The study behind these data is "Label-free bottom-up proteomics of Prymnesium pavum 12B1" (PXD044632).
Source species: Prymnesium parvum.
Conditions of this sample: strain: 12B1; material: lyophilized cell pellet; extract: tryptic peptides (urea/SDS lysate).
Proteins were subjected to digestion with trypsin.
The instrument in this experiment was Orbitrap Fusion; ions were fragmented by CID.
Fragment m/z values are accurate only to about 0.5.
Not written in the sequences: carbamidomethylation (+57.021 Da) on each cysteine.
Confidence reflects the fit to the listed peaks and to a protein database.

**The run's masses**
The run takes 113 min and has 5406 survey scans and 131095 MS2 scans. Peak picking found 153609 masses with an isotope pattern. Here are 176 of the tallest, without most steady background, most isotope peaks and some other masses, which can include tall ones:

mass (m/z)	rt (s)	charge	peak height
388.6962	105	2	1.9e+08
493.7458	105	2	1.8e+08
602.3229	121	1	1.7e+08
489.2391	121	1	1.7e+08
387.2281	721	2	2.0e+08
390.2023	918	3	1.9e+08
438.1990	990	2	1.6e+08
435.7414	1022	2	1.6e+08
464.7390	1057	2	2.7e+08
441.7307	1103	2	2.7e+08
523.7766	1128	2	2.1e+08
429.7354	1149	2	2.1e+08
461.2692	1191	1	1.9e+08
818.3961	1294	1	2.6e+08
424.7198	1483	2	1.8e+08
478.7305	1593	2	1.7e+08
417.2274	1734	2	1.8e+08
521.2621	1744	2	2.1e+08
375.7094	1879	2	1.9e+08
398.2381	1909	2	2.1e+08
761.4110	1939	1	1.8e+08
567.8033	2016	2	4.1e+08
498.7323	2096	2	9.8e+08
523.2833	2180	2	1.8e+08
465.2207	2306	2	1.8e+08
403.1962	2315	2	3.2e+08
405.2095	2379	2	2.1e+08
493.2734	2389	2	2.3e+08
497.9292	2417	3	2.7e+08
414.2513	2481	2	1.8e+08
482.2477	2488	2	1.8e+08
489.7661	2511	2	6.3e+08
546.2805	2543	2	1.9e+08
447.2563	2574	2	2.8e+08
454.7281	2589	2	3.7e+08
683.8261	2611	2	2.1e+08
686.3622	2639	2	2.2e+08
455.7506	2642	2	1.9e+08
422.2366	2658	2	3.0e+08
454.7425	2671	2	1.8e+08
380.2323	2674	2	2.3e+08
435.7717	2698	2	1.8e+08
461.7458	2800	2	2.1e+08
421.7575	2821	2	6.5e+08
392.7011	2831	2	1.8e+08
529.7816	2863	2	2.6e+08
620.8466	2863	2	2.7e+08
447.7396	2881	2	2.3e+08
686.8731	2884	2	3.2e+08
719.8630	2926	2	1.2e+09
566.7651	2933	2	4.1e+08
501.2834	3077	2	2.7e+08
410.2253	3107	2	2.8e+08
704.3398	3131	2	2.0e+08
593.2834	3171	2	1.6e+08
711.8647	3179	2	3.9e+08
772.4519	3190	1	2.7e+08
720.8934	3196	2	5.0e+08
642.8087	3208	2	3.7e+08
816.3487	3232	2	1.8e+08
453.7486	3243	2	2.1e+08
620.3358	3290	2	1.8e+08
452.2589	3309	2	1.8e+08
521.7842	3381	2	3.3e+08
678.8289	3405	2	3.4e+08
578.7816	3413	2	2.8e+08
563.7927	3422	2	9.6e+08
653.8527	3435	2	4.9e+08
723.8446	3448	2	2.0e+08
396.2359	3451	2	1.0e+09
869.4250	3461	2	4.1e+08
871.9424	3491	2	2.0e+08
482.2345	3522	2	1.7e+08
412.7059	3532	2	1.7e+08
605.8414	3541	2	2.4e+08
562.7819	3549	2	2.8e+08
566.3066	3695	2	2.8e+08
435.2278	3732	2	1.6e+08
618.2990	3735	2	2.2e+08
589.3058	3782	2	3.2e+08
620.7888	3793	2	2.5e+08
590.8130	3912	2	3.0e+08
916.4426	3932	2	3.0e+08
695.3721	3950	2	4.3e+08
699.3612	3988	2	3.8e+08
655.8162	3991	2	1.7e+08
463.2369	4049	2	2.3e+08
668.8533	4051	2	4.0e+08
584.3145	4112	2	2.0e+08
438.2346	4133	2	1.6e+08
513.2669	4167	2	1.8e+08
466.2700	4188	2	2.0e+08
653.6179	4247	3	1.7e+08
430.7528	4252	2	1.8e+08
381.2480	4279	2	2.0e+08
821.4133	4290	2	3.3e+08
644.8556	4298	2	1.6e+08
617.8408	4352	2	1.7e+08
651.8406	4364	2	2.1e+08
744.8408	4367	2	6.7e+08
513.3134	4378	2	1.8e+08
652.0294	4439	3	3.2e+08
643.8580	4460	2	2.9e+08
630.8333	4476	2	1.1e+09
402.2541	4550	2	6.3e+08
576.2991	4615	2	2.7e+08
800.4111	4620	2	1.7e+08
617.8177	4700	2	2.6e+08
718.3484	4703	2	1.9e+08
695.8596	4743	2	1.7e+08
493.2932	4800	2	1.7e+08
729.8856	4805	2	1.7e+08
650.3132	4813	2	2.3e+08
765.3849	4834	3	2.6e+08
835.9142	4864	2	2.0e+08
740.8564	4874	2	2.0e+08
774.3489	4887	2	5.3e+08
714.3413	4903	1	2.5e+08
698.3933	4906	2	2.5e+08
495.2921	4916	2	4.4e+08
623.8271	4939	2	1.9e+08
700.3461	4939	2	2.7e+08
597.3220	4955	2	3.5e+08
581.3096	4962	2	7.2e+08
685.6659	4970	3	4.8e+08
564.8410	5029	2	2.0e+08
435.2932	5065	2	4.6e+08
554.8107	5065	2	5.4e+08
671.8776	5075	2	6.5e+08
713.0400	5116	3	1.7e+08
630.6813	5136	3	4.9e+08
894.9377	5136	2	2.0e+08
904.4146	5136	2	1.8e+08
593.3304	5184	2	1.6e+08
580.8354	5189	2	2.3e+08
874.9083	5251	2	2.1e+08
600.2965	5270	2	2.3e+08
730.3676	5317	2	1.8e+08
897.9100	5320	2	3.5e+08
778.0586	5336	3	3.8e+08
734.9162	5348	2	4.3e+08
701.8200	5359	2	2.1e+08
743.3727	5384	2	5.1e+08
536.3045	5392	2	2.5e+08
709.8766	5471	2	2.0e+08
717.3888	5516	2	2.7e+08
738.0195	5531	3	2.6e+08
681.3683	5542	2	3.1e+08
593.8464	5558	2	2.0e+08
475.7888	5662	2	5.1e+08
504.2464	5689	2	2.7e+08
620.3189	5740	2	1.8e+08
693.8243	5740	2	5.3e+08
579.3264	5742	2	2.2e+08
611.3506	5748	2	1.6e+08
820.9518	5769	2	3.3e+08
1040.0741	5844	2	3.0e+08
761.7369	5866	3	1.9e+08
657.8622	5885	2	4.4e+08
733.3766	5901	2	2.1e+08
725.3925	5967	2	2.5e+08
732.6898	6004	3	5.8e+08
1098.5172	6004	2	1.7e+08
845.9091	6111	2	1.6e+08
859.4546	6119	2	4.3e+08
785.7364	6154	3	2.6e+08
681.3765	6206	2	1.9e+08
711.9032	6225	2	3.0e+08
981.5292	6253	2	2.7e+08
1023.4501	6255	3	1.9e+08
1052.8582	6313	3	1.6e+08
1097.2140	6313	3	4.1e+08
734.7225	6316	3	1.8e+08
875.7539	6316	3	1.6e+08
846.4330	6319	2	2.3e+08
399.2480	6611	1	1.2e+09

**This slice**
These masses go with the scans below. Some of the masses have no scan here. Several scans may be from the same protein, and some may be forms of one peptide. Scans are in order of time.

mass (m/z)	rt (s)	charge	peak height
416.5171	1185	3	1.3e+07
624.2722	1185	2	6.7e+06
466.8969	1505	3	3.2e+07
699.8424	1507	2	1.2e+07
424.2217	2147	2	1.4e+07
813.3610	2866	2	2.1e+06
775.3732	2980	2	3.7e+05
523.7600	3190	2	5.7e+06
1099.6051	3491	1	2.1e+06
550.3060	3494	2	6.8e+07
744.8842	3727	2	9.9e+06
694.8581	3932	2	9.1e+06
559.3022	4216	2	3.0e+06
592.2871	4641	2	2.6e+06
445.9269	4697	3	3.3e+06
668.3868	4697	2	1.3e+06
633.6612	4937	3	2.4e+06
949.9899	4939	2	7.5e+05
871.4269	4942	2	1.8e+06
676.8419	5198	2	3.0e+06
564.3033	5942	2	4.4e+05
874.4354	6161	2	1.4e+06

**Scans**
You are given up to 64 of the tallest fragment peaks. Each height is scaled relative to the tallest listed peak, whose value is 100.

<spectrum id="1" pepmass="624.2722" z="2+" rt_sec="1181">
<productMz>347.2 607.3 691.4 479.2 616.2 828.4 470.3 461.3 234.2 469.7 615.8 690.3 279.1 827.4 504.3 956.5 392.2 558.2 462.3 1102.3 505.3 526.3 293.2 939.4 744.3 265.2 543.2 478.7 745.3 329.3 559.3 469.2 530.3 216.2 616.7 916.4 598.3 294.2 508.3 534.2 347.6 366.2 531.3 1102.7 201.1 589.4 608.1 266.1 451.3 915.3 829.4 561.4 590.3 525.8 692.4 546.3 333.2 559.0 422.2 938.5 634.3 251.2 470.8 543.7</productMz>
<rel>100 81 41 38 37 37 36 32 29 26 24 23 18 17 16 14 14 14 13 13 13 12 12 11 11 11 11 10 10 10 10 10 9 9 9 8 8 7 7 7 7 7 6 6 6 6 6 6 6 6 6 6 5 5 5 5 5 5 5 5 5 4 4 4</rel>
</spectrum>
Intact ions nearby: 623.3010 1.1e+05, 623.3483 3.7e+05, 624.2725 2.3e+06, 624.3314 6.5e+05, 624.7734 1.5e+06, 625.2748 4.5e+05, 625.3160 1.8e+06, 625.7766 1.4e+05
Match: YEQHGEGNWK
Estimated probability: 0.99
Marked peaks: 265.2 -> a2, 293.2 -> b2, 333.2 -> y2, 469.2 -> y8-H2O 2+, 504.3 -> y4, 530.3 -> a4, 558.2 -> b4, 598.3 -> b5-NH3, 690.3 -> y6, 744.3 -> b6, 827.4 -> y7, 915.3 -> b8, 938.5 -> y8-NH3

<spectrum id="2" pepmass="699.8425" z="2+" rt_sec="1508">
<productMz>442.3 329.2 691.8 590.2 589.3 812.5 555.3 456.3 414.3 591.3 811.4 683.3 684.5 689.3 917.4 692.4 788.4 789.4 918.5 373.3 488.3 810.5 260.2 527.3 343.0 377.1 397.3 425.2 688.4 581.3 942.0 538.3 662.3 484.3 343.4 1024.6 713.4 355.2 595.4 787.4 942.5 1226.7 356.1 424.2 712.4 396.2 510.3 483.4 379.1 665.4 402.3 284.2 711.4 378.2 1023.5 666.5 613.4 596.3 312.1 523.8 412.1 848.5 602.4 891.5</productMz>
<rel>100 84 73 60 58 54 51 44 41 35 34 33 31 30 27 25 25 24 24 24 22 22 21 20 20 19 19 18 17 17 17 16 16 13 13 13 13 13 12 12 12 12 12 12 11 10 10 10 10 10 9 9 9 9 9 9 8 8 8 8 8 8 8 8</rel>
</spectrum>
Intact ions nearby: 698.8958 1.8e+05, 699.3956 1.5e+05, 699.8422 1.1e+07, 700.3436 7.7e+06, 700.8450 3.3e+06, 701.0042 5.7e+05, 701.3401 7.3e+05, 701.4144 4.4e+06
Match: APADKEVVPDSDR
Estimated probability: 0.99
Marked peaks: 355.2 -> b4, 377.1 -> y3, 483.4 -> b5, 555.3 -> b11 2+, 589.3 -> y5, 688.4 -> y6, 691.8 -> precursor-NH3 2+, 711.4 -> b7, 787.4 -> y7, 810.5 -> b8

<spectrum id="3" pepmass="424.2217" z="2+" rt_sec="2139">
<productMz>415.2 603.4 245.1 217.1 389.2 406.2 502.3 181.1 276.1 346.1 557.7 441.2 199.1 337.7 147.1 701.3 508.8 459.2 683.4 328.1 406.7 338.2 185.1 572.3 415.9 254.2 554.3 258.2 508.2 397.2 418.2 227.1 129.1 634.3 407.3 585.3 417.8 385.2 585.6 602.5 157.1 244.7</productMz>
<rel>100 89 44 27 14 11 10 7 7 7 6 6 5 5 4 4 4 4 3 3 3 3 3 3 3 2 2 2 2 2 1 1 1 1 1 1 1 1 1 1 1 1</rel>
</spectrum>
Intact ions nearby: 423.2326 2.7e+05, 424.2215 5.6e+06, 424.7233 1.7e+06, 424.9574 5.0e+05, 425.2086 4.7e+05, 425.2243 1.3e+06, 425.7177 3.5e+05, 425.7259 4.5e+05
Match: no peptide assigned

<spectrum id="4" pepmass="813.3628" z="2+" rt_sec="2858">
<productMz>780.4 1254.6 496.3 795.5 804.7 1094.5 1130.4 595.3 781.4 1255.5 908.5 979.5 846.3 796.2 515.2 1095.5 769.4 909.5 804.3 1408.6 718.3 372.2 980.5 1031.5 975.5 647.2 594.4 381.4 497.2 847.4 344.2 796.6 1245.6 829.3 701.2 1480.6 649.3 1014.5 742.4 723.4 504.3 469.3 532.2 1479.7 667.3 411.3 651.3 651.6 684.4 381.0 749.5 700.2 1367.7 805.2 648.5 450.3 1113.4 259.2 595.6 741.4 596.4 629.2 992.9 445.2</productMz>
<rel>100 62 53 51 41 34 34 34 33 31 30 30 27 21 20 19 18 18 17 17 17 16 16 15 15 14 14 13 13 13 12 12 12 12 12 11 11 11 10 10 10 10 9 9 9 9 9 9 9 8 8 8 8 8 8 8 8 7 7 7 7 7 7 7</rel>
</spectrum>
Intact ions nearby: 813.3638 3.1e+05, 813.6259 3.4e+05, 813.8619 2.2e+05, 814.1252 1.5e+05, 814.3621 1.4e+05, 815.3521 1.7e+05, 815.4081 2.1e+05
Match: GSNLCDAQGQVDYAK
Estimated probability: 0.99
Marked peaks: 259.2 -> b3, 344.2 -> a4, 372.2 -> b4, 381.4 -> y3, 496.3 -> y4, 497.2 -> y4 M+1, 515.2 -> b5-NH3, 532.2 -> b5, 595.3 -> y5, 629.2 -> b6-H2O, 647.2 -> b6, 684.4 -> y12 2+, 700.2 -> b7-H2O, 701.2 -> b7-NH3, 718.3 -> b7, 723.4 -> y6, 741.4 -> y13 2+, 780.4 -> y7, 781.4 -> y7 M+1, 804.7 -> precursor-H2O 2+, 829.3 -> b8-NH3, 846.3 -> b8, 847.4 -> b8 M+1, 908.5 -> y8, 909.5 -> y8 M+1, 979.5 -> y9, 980.5 -> y9 M+1, 1014.5 -> b10-NH3, 1031.5 -> b10, 1094.5 -> y10, 1095.5 -> y10 M+1, 1113.4 -> b11-NH3, 1130.4 -> b11, 1245.6 -> b12, 1254.6 -> y11, 1255.5 -> y11 M+1, 1367.7 -> y12, 1408.6 -> b13, 1479.7 -> b14

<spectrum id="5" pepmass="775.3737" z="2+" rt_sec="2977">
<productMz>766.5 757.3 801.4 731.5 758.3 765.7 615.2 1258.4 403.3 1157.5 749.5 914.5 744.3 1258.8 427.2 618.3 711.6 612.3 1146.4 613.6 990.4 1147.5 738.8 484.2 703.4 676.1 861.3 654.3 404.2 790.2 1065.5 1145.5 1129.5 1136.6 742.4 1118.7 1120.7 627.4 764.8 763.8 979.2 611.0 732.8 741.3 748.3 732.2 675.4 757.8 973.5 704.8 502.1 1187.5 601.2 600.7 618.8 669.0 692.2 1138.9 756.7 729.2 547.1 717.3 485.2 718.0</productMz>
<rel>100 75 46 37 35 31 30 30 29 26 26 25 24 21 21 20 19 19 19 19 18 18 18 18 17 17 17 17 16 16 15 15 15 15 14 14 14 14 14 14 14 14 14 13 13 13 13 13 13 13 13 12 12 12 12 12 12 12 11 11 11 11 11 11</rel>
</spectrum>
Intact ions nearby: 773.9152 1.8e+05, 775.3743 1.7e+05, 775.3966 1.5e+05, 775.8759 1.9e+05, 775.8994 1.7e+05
Match: YKTGADIGEPDIDR
Estimated probability: 0.99
Marked peaks: 403.3 -> y3, 615.2 -> y5, 618.3 -> b6-H2O, 731.5 -> b7-H2O, 744.3 -> y6, 749.5 -> b7, 766.5 -> precursor-H2O 2+, 801.4 -> y7, 914.5 -> y8, 1129.5 -> b11-H2O, 1157.5 -> y11, 1258.4 -> y12

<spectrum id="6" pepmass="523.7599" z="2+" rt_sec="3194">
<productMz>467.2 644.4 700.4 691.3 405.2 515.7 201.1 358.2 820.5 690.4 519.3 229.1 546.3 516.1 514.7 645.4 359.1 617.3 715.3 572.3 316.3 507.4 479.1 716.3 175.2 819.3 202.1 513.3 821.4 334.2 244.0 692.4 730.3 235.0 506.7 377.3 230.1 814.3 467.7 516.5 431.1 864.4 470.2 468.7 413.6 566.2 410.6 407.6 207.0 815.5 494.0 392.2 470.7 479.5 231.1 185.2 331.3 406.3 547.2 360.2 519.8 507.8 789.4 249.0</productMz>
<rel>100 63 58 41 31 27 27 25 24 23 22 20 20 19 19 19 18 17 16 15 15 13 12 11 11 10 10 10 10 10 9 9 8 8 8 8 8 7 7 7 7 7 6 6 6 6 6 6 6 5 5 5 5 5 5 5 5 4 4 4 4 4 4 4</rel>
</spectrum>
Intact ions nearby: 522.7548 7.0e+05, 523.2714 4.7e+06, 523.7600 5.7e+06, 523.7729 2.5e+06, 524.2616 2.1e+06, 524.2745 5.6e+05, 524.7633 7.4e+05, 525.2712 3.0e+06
Match: no confident match

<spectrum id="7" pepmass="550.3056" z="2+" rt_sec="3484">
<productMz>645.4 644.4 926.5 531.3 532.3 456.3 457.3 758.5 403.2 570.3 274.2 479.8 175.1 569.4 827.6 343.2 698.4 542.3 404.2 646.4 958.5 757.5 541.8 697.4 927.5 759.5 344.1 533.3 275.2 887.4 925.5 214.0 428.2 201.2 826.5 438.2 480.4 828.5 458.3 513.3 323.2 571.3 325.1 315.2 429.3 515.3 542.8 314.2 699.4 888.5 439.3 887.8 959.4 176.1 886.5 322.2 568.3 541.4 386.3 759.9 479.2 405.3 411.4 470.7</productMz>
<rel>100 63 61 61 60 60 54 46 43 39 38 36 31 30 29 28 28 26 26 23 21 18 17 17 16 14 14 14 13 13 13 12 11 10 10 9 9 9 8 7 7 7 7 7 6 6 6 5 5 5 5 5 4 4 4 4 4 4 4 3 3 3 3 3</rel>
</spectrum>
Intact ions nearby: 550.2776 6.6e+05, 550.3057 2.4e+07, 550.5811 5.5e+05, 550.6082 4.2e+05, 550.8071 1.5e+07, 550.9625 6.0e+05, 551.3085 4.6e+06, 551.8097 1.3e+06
Match: AAAEIIQEVR
Estimated probability: 0.99
Marked peaks: 175.1 -> y1, 214.0 -> b3, 274.2 -> y2, 315.2 -> a4, 325.1 -> b4-H2O, 343.2 -> b4, 386.3 -> y3-NH3, 403.2 -> y3, 428.2 -> a5, 438.2 -> b5-H2O, 456.3 -> b5, 513.3 -> y4-H2O, 531.3 -> y4, 569.4 -> b6, 644.4 -> y5, 697.4 -> b7, 757.5 -> y6, 826.5 -> b8, 886.5 -> y7, 925.5 -> b9

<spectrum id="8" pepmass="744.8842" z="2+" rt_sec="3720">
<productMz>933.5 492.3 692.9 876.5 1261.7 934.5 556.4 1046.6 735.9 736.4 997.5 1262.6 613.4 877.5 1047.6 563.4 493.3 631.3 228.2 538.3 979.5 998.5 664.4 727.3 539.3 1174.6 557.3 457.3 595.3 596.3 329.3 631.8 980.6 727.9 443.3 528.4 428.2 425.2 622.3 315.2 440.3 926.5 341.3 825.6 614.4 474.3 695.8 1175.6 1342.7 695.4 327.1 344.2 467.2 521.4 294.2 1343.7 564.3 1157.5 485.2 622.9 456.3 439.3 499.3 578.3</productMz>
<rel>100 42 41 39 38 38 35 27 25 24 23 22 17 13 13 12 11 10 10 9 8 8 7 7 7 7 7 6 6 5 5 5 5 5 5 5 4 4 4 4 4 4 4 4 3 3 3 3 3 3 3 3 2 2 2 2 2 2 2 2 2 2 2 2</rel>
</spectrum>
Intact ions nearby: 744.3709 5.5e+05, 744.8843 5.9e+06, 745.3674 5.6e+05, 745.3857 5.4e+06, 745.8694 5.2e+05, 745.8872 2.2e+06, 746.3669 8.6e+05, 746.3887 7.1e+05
Match: VQSQLGPDTAPTFK
Estimated probability: 0.99
Marked peaks: 228.2 -> b2, 294.2 -> y2, 315.2 -> b3, 425.2 -> b4-H2O, 443.3 -> b4, 467.2 -> y9 2+, 474.3 -> y4-H2O, 492.3 -> y4, 493.3 -> y4 M+1, 528.4 -> a5, 538.3 -> b5-H2O, 556.4 -> b5, 557.3 -> b5 M+1, 563.4 -> y5, 564.3 -> y5 M+1, 595.3 -> b6-H2O, 613.4 -> b6, 614.4 -> b6 M+1, 631.3 -> y12 2+, 664.4 -> y6, 695.4 -> y13 2+, 735.9 -> precursor-H2O 2+, 825.6 -> b8, 876.5 -> y8, 877.5 -> y8 M+1, 926.5 -> b9, 933.5 -> y9, 934.5 -> y9 M+1, 979.5 -> b10-H2O, 997.5 -> b10, 998.5 -> b10 M+1, 1046.6 -> y10, 1047.6 -> y10 M+1, 1174.6 -> y11, 1175.6 -> y11 M+1, 1261.7 -> y12, 1262.6 -> y12 M+1, 1342.7 -> b13, 1343.7 -> b13 M+1

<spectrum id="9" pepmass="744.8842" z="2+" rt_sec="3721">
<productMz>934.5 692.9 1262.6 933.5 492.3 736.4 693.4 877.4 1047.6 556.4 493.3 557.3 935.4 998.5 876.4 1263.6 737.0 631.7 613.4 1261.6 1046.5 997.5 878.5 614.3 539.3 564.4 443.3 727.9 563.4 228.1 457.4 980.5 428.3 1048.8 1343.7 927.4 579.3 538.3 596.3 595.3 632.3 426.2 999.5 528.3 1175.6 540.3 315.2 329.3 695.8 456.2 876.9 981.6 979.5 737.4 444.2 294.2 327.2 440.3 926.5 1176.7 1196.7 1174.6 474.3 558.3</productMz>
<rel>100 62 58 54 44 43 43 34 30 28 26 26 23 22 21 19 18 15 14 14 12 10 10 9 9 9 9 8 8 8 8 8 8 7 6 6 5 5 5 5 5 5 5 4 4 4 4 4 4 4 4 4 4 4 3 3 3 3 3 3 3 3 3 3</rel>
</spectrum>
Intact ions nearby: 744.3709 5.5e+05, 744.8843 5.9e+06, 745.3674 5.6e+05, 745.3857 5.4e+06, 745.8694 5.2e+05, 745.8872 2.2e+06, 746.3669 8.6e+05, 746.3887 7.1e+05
Same precursor as scan 8 and at about the same time. Recurring here: that scan's y4, y5, y8, y9, y10, y11, y12 and y12 2+.
Match: VQSQLGPDTAPTFK
Estimated probability: 0.99
Marked peaks: 228.1 -> b2, 294.2 -> y2, 315.2 -> b3, 426.2 -> b4-NH3, 443.3 -> b4, 444.2 -> b4 M+1, 474.3 -> y4-H2O, 492.3 -> y4, 528.3 -> a5, 538.3 -> b5-H2O, 539.3 -> b5-NH3, 540.3 -> b5-NH3 M+1, 556.4 -> b5, 563.4 -> y5, 595.3 -> b6-H2O, 596.3 -> b6-NH3, 613.4 -> b6, 631.7 -> y12 2+, 693.4 -> b7-NH3, 876.4 -> y8, 926.5 -> b9, 933.5 -> y9, 979.5 -> b10-H2O, 980.5 -> b10-NH3, 981.6 -> b10-NH3 M+1, 997.5 -> b10, 1046.5 -> y10, 1174.6 -> y11, 1261.6 -> y12

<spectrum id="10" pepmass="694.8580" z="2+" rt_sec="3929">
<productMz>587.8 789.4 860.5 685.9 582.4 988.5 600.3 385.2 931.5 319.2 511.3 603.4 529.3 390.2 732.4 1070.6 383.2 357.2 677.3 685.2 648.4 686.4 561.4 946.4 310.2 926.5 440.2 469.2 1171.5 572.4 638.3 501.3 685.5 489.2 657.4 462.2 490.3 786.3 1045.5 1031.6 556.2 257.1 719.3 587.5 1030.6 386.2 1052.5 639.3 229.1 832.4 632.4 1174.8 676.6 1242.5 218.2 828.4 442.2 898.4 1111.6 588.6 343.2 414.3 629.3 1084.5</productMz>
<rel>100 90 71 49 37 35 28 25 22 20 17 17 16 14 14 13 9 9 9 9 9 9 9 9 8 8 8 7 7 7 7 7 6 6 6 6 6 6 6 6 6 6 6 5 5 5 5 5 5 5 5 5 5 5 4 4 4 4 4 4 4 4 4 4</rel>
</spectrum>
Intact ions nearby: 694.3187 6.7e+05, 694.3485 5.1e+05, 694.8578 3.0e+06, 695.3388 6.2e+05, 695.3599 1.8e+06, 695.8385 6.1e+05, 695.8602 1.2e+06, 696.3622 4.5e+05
Match: LTWGAAGENVATAK
Estimated probability: 0.99
Marked peaks: 218.2 -> y2, 319.2 -> y3, 383.2 -> b3-H2O, 390.2 -> y4, 440.2 -> b4-H2O, 489.2 -> y5, 501.3 -> a5, 511.3 -> b5-H2O, 529.3 -> b5, 572.4 -> a6, 582.4 -> b6-H2O, 587.8 -> y12 2+, 600.3 -> b6, 603.4 -> y6, 638.3 -> y13 2+, 657.4 -> b7, 685.9 -> precursor-H2O 2+, 732.4 -> y7, 786.3 -> b8, 789.4 -> y8, 860.5 -> y9, 931.5 -> y10, 988.5 -> y11, 1052.5 -> b11-H2O, 1070.6 -> b11, 1171.5 -> b12, 1174.8 -> y12

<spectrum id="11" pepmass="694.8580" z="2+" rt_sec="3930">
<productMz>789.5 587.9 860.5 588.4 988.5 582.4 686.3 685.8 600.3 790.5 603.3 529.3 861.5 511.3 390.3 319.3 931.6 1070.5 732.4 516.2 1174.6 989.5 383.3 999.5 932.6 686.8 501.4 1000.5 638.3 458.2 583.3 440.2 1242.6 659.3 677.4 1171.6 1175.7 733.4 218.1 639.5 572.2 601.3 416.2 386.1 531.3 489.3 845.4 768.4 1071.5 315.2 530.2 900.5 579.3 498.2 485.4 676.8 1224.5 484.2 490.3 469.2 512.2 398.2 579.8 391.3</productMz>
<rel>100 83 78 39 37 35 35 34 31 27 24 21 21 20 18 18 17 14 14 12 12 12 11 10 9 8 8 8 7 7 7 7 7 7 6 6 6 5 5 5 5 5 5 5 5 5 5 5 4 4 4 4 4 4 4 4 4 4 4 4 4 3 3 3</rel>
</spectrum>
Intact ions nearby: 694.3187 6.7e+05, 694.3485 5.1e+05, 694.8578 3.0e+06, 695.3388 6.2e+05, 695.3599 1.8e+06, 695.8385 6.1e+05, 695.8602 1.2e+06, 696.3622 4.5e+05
Same precursor as scan 10 and at about the same time. Recurring here: that scan's y6, y7, y8, y9, y10, y11, y12 and y12 2+.
Match: LTWGAAGENVATAK
Estimated probability: 0.99
Marked peaks: 218.1 -> y2, 319.3 -> y3, 383.3 -> b3-H2O, 390.3 -> y4, 391.3 -> y4 M+1, 440.2 -> b4-H2O, 458.2 -> b4, 489.3 -> y5, 501.4 -> a5, 511.3 -> b5-H2O, 529.3 -> b5, 530.2 -> b5 M+1, 582.4 -> b6-H2O, 587.9 -> y12 2+, 600.3 -> b6, 601.3 -> b6 M+1, 603.3 -> y6, 686.3 -> precursor-H2O 2+, 732.4 -> y7, 733.4 -> y7 M+1, 768.4 -> b8-H2O, 789.5 -> y8, 790.5 -> y8 M+1, 860.5 -> y9, 861.5 -> y9 M+1, 900.5 -> b9, 931.6 -> y10, 932.6 -> y10 M+1, 988.5 -> y11, 989.5 -> y11 M+1, 999.5 -> b10, 1000.5 -> b10 M+1, 1070.5 -> b11, 1071.5 -> b11 M+1, 1171.6 -> b12, 1174.6 -> y12, 1175.7 -> y12 M+1, 1224.5 -> b13-H2O, 1242.6 -> b13

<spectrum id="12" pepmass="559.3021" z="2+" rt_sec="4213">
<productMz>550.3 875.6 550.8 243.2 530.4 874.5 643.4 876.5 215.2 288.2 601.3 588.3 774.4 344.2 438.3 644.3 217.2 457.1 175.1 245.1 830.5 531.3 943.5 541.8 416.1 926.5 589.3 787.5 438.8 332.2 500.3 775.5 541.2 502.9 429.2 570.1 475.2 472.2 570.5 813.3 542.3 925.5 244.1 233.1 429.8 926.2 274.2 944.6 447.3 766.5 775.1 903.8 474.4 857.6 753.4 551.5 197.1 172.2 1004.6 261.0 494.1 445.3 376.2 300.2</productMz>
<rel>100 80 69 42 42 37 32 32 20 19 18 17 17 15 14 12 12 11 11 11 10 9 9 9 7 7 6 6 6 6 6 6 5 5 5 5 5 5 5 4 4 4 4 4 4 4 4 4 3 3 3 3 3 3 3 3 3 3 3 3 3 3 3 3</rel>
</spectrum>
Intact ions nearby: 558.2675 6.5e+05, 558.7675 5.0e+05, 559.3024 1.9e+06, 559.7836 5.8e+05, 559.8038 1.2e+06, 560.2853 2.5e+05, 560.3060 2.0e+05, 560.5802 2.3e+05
Match: LETMLNQIR
Estimated probability: 0.99
Marked peaks: 175.1 -> y1, 215.2 -> a2, 243.2 -> b2, 288.2 -> y2, 344.2 -> b3, 416.1 -> y3, 438.3 -> y7 2+, 475.2 -> b4, 502.9 -> y8 2+, 530.4 -> y4, 531.3 -> y4 M+1, 550.3 -> precursor-H2O 2+, 588.3 -> b5, 589.3 -> b5 M+1, 643.4 -> y5, 644.3 -> y5 M+1, 774.4 -> y6, 813.3 -> b7-NH3, 830.5 -> b7, 875.6 -> y7, 876.5 -> y7 M+1, 925.5 -> b8-H2O, 926.5 -> b8-NH3, 943.5 -> b8, 944.6 -> b8 M+1, 1004.6 -> y8

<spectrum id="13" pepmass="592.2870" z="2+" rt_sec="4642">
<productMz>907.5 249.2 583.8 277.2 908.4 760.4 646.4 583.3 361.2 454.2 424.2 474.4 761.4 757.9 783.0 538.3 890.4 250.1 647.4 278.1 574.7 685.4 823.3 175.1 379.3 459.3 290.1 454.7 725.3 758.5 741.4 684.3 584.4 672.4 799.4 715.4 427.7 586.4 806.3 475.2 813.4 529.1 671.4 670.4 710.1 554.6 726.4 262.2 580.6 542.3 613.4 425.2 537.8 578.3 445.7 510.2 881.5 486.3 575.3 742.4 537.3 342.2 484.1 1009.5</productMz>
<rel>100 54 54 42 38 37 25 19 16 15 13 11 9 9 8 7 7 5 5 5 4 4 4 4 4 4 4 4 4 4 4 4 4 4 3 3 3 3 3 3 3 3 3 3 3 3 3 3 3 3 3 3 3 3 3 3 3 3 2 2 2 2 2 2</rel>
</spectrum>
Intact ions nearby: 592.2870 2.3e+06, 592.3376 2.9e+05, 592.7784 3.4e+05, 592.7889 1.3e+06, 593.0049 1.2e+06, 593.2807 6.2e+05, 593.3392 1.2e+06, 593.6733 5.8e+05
Match: YLFNGDIADR
Estimated probability: 0.99
Marked peaks: 175.1 -> y1, 249.2 -> a2, 277.2 -> b2, 290.1 -> y2, 361.2 -> y3, 424.2 -> b3, 425.2 -> b3 M+1, 454.2 -> y8 2+, 474.4 -> y4, 475.2 -> y4 M+1, 538.3 -> b4, 578.3 -> b5-NH3, 583.3 -> precursor-H2O 2+, 646.4 -> y6, 647.4 -> y6 M+1, 760.4 -> y7, 761.4 -> y7 M+1, 806.3 -> b7-NH3, 890.4 -> y8-NH3, 907.5 -> y8, 908.4 -> y8 M+1, 1009.5 -> b9

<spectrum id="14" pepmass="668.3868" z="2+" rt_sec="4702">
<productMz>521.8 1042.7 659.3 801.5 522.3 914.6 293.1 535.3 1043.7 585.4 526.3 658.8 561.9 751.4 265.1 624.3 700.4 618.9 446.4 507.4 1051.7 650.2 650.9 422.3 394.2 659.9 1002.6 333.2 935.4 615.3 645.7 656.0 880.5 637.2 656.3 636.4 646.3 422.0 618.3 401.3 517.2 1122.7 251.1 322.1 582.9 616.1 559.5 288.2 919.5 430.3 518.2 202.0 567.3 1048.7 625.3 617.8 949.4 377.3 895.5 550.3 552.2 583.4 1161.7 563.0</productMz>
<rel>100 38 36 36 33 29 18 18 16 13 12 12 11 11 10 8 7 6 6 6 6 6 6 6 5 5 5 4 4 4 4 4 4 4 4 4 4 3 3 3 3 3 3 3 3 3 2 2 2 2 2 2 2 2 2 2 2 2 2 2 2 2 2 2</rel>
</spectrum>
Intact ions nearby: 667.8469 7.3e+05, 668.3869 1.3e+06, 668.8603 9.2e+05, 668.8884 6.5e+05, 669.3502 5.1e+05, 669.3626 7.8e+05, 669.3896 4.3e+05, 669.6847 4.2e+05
Match: VNAHLTDALLLR
Estimated probability: 0.99
Marked peaks: 288.2 -> y2, 394.2 -> a4, 401.3 -> y3, 422.3 -> b4, 507.4 -> a5, 526.3 -> y9 2+, 535.3 -> b5, 561.9 -> y10 2+, 567.3 -> y5-H2O, 585.4 -> y5, 618.3 -> b6-H2O, 618.9 -> y11 2+, 636.4 -> b6, 659.3 -> precursor-H2O 2+, 700.4 -> y6, 751.4 -> b7, 801.5 -> y7, 914.6 -> y8, 935.4 -> b9, 1048.7 -> b10, 1051.7 -> y9, 1122.7 -> y10, 1161.7 -> b11

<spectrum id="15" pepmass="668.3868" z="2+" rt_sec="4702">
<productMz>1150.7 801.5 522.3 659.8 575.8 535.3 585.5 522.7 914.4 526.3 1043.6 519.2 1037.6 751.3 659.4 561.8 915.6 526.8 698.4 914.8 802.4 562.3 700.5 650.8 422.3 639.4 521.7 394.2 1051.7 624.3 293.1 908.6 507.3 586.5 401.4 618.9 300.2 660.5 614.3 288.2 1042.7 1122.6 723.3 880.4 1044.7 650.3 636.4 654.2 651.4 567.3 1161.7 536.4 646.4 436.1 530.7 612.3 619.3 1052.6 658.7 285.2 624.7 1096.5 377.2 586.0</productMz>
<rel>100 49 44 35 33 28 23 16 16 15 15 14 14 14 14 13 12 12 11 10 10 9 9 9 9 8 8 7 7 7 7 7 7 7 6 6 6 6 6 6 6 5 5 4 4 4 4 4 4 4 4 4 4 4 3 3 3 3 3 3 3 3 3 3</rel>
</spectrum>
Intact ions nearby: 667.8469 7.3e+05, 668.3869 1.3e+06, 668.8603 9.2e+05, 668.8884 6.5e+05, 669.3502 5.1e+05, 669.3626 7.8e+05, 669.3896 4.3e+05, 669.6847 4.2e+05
Same precursor as scan 14 and at about the same time. Shared peaks include that scan's y6, y7, y8, y9, y9 2+, y10, y10 2+ and y11 2+.
Match: VNAHLTDALLLR
Estimated probability: 0.99
Marked peaks: 285.2 -> b3, 288.2 -> y2, 394.2 -> a4, 401.4 -> y3, 422.3 -> b4, 507.3 -> a5, 526.3 -> y9 2+, 535.3 -> b5, 536.4 -> b5 M+1, 561.8 -> y10 2+, 585.5 -> y5, 618.9 -> y11 2+, 619.3 -> b6-NH3, 636.4 -> b6, 659.8 -> precursor-H2O 2+, 700.5 -> y6, 751.3 -> b7, 801.5 -> y7, 802.4 -> y7 M+1, 914.4 -> y8, 1051.7 -> y9, 1052.6 -> y9 M+1, 1122.6 -> y10, 1161.7 -> b11

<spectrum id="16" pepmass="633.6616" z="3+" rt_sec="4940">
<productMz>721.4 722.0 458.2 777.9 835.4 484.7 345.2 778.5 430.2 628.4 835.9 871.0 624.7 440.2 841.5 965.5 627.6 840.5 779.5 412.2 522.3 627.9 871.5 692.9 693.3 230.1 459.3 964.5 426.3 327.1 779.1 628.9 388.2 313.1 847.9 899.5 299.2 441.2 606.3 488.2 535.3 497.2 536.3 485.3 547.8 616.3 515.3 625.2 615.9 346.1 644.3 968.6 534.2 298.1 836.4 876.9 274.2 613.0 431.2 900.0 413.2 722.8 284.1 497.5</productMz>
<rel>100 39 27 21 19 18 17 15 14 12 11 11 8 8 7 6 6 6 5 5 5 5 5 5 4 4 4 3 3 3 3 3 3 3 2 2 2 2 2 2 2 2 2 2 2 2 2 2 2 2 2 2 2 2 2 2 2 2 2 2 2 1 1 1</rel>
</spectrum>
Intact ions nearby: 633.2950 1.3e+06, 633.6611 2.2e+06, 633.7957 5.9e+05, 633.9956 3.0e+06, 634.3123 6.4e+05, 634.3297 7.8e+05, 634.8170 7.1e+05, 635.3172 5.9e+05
Match: TGADIGEPDIDRLSAQIK
Estimated probability: 0.99
Marked peaks: 230.1 -> b3, 327.1 -> b4-H2O, 345.2 -> b4, 388.2 -> y3, 430.2 -> a5, 440.2 -> b5-H2O, 441.2 -> b5-H2O M+1, 458.2 -> b5, 485.3 -> b10 2+, 497.2 -> b6-H2O, 522.3 -> y9 2+, 628.4 -> y11 2+, 692.9 -> y12 2+, 721.4 -> y13 2+, 777.9 -> y14 2+, 835.4 -> y15 2+, 871.0 -> y16 2+, 899.5 -> y17 2+

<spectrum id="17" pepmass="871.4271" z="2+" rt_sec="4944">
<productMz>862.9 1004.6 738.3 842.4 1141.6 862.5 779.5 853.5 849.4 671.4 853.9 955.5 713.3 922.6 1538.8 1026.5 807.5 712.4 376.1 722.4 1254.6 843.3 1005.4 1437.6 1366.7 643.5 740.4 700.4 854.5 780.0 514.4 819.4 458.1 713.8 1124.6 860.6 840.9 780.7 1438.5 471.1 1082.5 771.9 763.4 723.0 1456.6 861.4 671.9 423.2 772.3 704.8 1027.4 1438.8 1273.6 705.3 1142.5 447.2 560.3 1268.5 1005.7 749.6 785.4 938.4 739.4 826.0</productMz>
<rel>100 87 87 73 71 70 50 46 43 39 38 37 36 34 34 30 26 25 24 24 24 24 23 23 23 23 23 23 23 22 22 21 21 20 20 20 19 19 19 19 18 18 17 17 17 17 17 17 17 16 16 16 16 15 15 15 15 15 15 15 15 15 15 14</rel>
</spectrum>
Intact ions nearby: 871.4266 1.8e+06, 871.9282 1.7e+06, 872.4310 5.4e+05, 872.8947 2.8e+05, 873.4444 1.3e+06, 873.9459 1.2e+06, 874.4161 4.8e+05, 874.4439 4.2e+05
Match: AITDSLDALGNTTAATGK with a sodium ion in place of a proton (+21.982 Da); the site is not settled
Estimated probability: 0.90
Marked peaks: 376.1 -> y4, 447.2 -> y5, 671.4 -> y14 2+, 738.3 -> b7, 739.4 -> b7 M+1, 763.4 -> y8, 779.5 -> y16 2+, 862.9 -> precursor-H2O 2+, 922.6 -> b9, 1004.6 -> y11, 1005.4 -> y11 M+1, 1124.6 -> y12-NH3, 1141.6 -> y12, 1142.5 -> y12 M+1, 1254.6 -> y13, 1366.7 -> b14, 1437.6 -> b15, 1438.5 -> b15 M+1, 1456.6 -> y15, 1538.8 -> b16

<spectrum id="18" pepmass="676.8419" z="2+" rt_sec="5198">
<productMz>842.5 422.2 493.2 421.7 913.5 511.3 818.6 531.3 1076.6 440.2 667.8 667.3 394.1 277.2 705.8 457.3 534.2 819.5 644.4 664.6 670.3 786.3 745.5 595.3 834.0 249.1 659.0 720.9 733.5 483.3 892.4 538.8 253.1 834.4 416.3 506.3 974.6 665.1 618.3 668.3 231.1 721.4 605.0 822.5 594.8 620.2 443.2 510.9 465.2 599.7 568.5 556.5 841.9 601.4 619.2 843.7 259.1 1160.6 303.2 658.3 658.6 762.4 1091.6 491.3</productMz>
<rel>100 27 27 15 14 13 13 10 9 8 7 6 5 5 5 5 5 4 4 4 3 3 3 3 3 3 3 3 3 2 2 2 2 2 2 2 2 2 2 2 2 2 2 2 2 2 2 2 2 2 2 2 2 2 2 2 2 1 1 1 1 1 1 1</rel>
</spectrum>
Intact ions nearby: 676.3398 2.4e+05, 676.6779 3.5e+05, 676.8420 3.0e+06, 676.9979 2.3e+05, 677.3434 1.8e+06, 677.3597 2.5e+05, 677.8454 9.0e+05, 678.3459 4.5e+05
Match: EFYAPTLDQIR
Estimated probability: 0.99
Marked peaks: 249.1 -> a2, 277.2 -> b2, 416.3 -> y3, 421.7 -> y7 2+, 422.2 -> b3-H2O, 440.2 -> b3, 457.3 -> y8 2+, 483.3 -> a4, 493.2 -> b4-H2O, 511.3 -> b4, 531.3 -> y4, 538.8 -> y9 2+, 644.4 -> y5, 667.8 -> precursor-H2O 2+, 745.5 -> y6, 842.5 -> y7, 843.7 -> y7 M+1, 913.5 -> y8, 1076.6 -> y9

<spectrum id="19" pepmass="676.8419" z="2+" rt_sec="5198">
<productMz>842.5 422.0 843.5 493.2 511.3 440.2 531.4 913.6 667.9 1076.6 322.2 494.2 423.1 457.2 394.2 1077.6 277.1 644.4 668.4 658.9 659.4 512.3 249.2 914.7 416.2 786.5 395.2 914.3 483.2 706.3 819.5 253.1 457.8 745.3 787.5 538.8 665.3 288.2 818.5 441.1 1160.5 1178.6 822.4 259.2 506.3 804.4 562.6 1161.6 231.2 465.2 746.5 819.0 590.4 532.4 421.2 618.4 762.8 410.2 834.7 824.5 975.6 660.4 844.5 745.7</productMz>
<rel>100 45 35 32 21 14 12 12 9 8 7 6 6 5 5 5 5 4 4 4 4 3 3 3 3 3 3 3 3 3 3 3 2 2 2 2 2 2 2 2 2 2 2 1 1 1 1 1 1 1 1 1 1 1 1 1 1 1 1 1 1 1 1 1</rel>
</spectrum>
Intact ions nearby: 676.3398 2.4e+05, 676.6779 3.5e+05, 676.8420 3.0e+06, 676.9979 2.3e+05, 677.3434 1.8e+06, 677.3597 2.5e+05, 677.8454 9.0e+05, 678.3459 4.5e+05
The same precursor as scan 18 and at about the same time. The peaks in common include scan 18's y5, y6, y7, y7 2+, y8, y8 2+, y9 and y9 2+.
Match: EFYAPTLDQIR
Estimated probability: 0.99
Marked peaks: 249.2 -> a2, 277.1 -> b2, 416.2 -> y3, 422.0 -> y7 2+, 440.2 -> b3, 441.1 -> b3 M+1, 457.2 -> y8 2+, 483.2 -> a4, 493.2 -> b4-H2O, 511.3 -> b4, 512.3 -> b4 M+1, 531.4 -> y4, 532.4 -> y4 M+1, 538.8 -> y9 2+, 644.4 -> y5, 667.9 -> precursor-H2O 2+, 745.3 -> y6, 842.5 -> y7, 843.5 -> y7 M+1, 913.6 -> y8, 1076.6 -> y9, 1077.6 -> y9 M+1, 1178.6 -> b10

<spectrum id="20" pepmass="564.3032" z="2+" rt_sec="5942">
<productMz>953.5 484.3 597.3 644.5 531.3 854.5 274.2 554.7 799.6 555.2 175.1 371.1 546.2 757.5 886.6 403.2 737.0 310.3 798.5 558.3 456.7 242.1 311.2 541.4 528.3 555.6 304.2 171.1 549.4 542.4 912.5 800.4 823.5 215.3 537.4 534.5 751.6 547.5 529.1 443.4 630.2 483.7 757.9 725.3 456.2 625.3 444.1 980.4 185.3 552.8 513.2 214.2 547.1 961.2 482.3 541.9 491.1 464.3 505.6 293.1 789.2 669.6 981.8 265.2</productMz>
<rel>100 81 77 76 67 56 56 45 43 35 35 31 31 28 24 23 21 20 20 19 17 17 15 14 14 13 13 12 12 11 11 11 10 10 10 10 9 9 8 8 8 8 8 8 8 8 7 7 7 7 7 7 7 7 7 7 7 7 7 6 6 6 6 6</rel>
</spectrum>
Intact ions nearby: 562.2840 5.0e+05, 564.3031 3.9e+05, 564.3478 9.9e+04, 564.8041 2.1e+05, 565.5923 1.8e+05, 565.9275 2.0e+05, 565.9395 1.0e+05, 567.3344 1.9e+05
Relative to scan 7, the neutral mass is about 28.00 Da heavier. The peaks in common include scan 7's y1, y2, y3, y4, y5, y6 and y7. Shifted by that mass: that scan's b3 to 242.1, b4 to 371.1, b5 to 484.3, b6 to 597.3, b7 to 725.3.
Match: (+27.99)-AAAEIIQEVR
Estimated probability: 0.90
Marked peaks: 171.1 -> b2, 175.1 -> y1, 214.2 -> a3, 242.1 -> b3, 274.2 -> y2, 371.1 -> b4, 403.2 -> y3, 456.2 -> a5, 484.3 -> b5, 513.2 -> y4-H2O, 531.3 -> y4, 555.2 -> precursor-H2O 2+, 597.3 -> b6, 644.5 -> y5, 725.3 -> b7, 757.5 -> y6, 854.5 -> b8, 886.6 -> y7, 953.5 -> b9

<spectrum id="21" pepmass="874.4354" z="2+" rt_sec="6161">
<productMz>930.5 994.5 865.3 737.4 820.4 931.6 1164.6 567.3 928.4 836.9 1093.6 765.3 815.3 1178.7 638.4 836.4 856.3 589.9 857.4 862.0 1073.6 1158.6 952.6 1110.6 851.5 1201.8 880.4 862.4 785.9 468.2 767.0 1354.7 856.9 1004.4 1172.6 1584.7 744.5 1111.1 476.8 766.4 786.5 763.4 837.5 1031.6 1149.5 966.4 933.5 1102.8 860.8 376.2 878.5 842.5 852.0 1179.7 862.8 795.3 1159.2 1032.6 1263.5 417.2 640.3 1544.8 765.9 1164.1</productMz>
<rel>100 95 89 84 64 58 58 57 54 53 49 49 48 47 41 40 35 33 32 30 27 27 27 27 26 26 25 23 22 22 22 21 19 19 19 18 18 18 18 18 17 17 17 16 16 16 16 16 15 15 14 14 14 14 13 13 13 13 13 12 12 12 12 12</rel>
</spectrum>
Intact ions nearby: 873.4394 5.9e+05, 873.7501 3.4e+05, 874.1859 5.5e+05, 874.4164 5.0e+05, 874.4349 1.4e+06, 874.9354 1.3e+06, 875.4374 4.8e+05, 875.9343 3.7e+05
Match: (+27.99)-AITDSLDALGNTTAATGK
Estimated probability: 0.40
Marked peaks: 376.2 -> y4, 744.5 -> b7, 763.4 -> y8, 815.3 -> b8, 820.4 -> y9, 865.3 -> precursor-H2O 2+, 928.4 -> b9, 933.5 -> y10, 1004.4 -> y11, 1354.7 -> b14-H2O, 1544.8 -> b16, 1584.7 -> b17-NH3

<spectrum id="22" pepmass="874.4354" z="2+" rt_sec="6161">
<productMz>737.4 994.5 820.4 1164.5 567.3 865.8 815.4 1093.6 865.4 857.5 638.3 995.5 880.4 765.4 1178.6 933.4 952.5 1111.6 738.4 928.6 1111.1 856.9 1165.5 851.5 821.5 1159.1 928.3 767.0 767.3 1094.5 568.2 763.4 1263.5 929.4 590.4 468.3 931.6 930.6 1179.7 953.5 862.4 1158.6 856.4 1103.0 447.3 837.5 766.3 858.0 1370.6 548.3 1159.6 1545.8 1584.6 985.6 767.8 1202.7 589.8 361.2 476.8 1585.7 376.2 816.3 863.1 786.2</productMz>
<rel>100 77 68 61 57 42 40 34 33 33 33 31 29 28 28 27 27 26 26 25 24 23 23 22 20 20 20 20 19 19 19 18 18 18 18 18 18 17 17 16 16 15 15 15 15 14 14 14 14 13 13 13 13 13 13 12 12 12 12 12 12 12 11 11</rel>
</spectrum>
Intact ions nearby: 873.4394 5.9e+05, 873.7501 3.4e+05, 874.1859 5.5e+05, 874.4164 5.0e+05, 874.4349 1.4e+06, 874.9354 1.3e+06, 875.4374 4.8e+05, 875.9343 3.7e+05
Match: (+27.99)-AITDSLDALGNTTAATGK
Estimated probability: 0.40
Marked peaks: 376.2 -> y4, 447.3 -> y5, 548.3 -> y6, 763.4 -> y8, 815.4 -> b8, 816.3 -> b8 M+1, 820.4 -> y9, 821.5 -> y9 M+1, 865.8 -> precursor-H2O 2+, 928.6 -> b9, 929.4 -> b9 M+1, 933.4 -> y10, 985.6 -> b10

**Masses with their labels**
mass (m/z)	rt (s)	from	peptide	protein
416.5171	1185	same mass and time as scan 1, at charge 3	YEQHGEGNWK	H(+)-exporting diphosphatase (A0AB34J831)
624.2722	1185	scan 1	YEQHGEGNWK	H(+)-exporting diphosphatase (A0AB34J831)
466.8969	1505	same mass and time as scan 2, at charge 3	APADKEVVPDSDR	H(+)-exporting diphosphatase (A0AB34J831)
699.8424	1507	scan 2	APADKEVVPDSDR	H(+)-exporting diphosphatase (A0AB34J831)
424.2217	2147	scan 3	unknown	-
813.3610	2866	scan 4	GSNLCDAQGQVDYAK	Serine/threonine-protein phosphatase (A0AB34IUW8)
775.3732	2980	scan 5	YKTGADIGEPDIDR	H(+)-exporting diphosphatase (A0AB34J831)
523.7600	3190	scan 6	unknown	-
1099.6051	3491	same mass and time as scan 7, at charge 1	AAAEIIQEVR	H(+)-exporting diphosphatase (A0AB34J831)
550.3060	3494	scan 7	AAAEIIQEVR	H(+)-exporting diphosphatase (A0AB34J831)
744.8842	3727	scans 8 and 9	VQSQLGPDTAPTFK	Mitochondrial import receptor subunit TOM40 (A0AB34INE8)
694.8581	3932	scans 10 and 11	LTWGAAGENVATAK	Mitochondrial import receptor subunit TOM40 (A0AB34INE8)
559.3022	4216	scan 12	LETMLNQIR	Serine/threonine-protein phosphatase (A0AB34IUW8)
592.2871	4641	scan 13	YLFNGDIADR	Serine/threonine-protein phosphatase (A0AB34IUW8)
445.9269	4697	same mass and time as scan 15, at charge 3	VNAHLTDALLLR	Mitochondrial import receptor subunit TOM40 (A0AB34INE8)
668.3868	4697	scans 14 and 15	VNAHLTDALLLR	Mitochondrial import receptor subunit TOM40 (A0AB34INE8)
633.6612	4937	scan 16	TGADIGEPDIDRLSAQIK	H(+)-exporting diphosphatase (A0AB34J831)
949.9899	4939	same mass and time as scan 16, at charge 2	TGADIGEPDIDRLSAQIK	H(+)-exporting diphosphatase (A0AB34J831)
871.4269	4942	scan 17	AITDSLDALGNTTAATGK and a sodium ion in place of a proton (+21.982 Da), position not fixed by the fragments	H(+)-exporting diphosphatase (A0AB34J831)
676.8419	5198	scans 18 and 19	EFYAPTLDQIR	Serine/threonine-protein phosphatase (A0AB34IUW8)
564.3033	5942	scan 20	(+27.99)-AAAEIIQEVR	H(+)-exporting diphosphatase (A0AB34J831)
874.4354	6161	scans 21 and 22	(+27.99)-AITDSLDALGNTTAATGK (only a guess)	H(+)-exporting diphosphatase (A0AB34J831), if the peptide is right

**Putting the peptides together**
- Scans 1, 2, 5, 7, 16, 17 and 20: 6 peptides of H(+)-exporting diphosphatase (AB1Y20_003728, A0AB34J831). These scans cover residues 35-54, 479-496, 559-568 and 593-615 of its 797 residues. Scans 21 and 22 may belong here too.
- Scans 4, 12, 13, 18 and 19: 4 peptides of Serine/threonine-protein phosphatase (AB1Y20_007854, A0AB34IUW8). These scans cover residues 215-224, 440-450, 797-805 and 981-995 of its 1007 residues.
- Scans 8, 9, 10, 11, 14 and 15: 3 peptides of Mitochondrial import receptor subunit TOM40 (AB1Y20_011038, A0AB34INE8). These scans cover residues 90-115 and 173-186 of its 283 residues.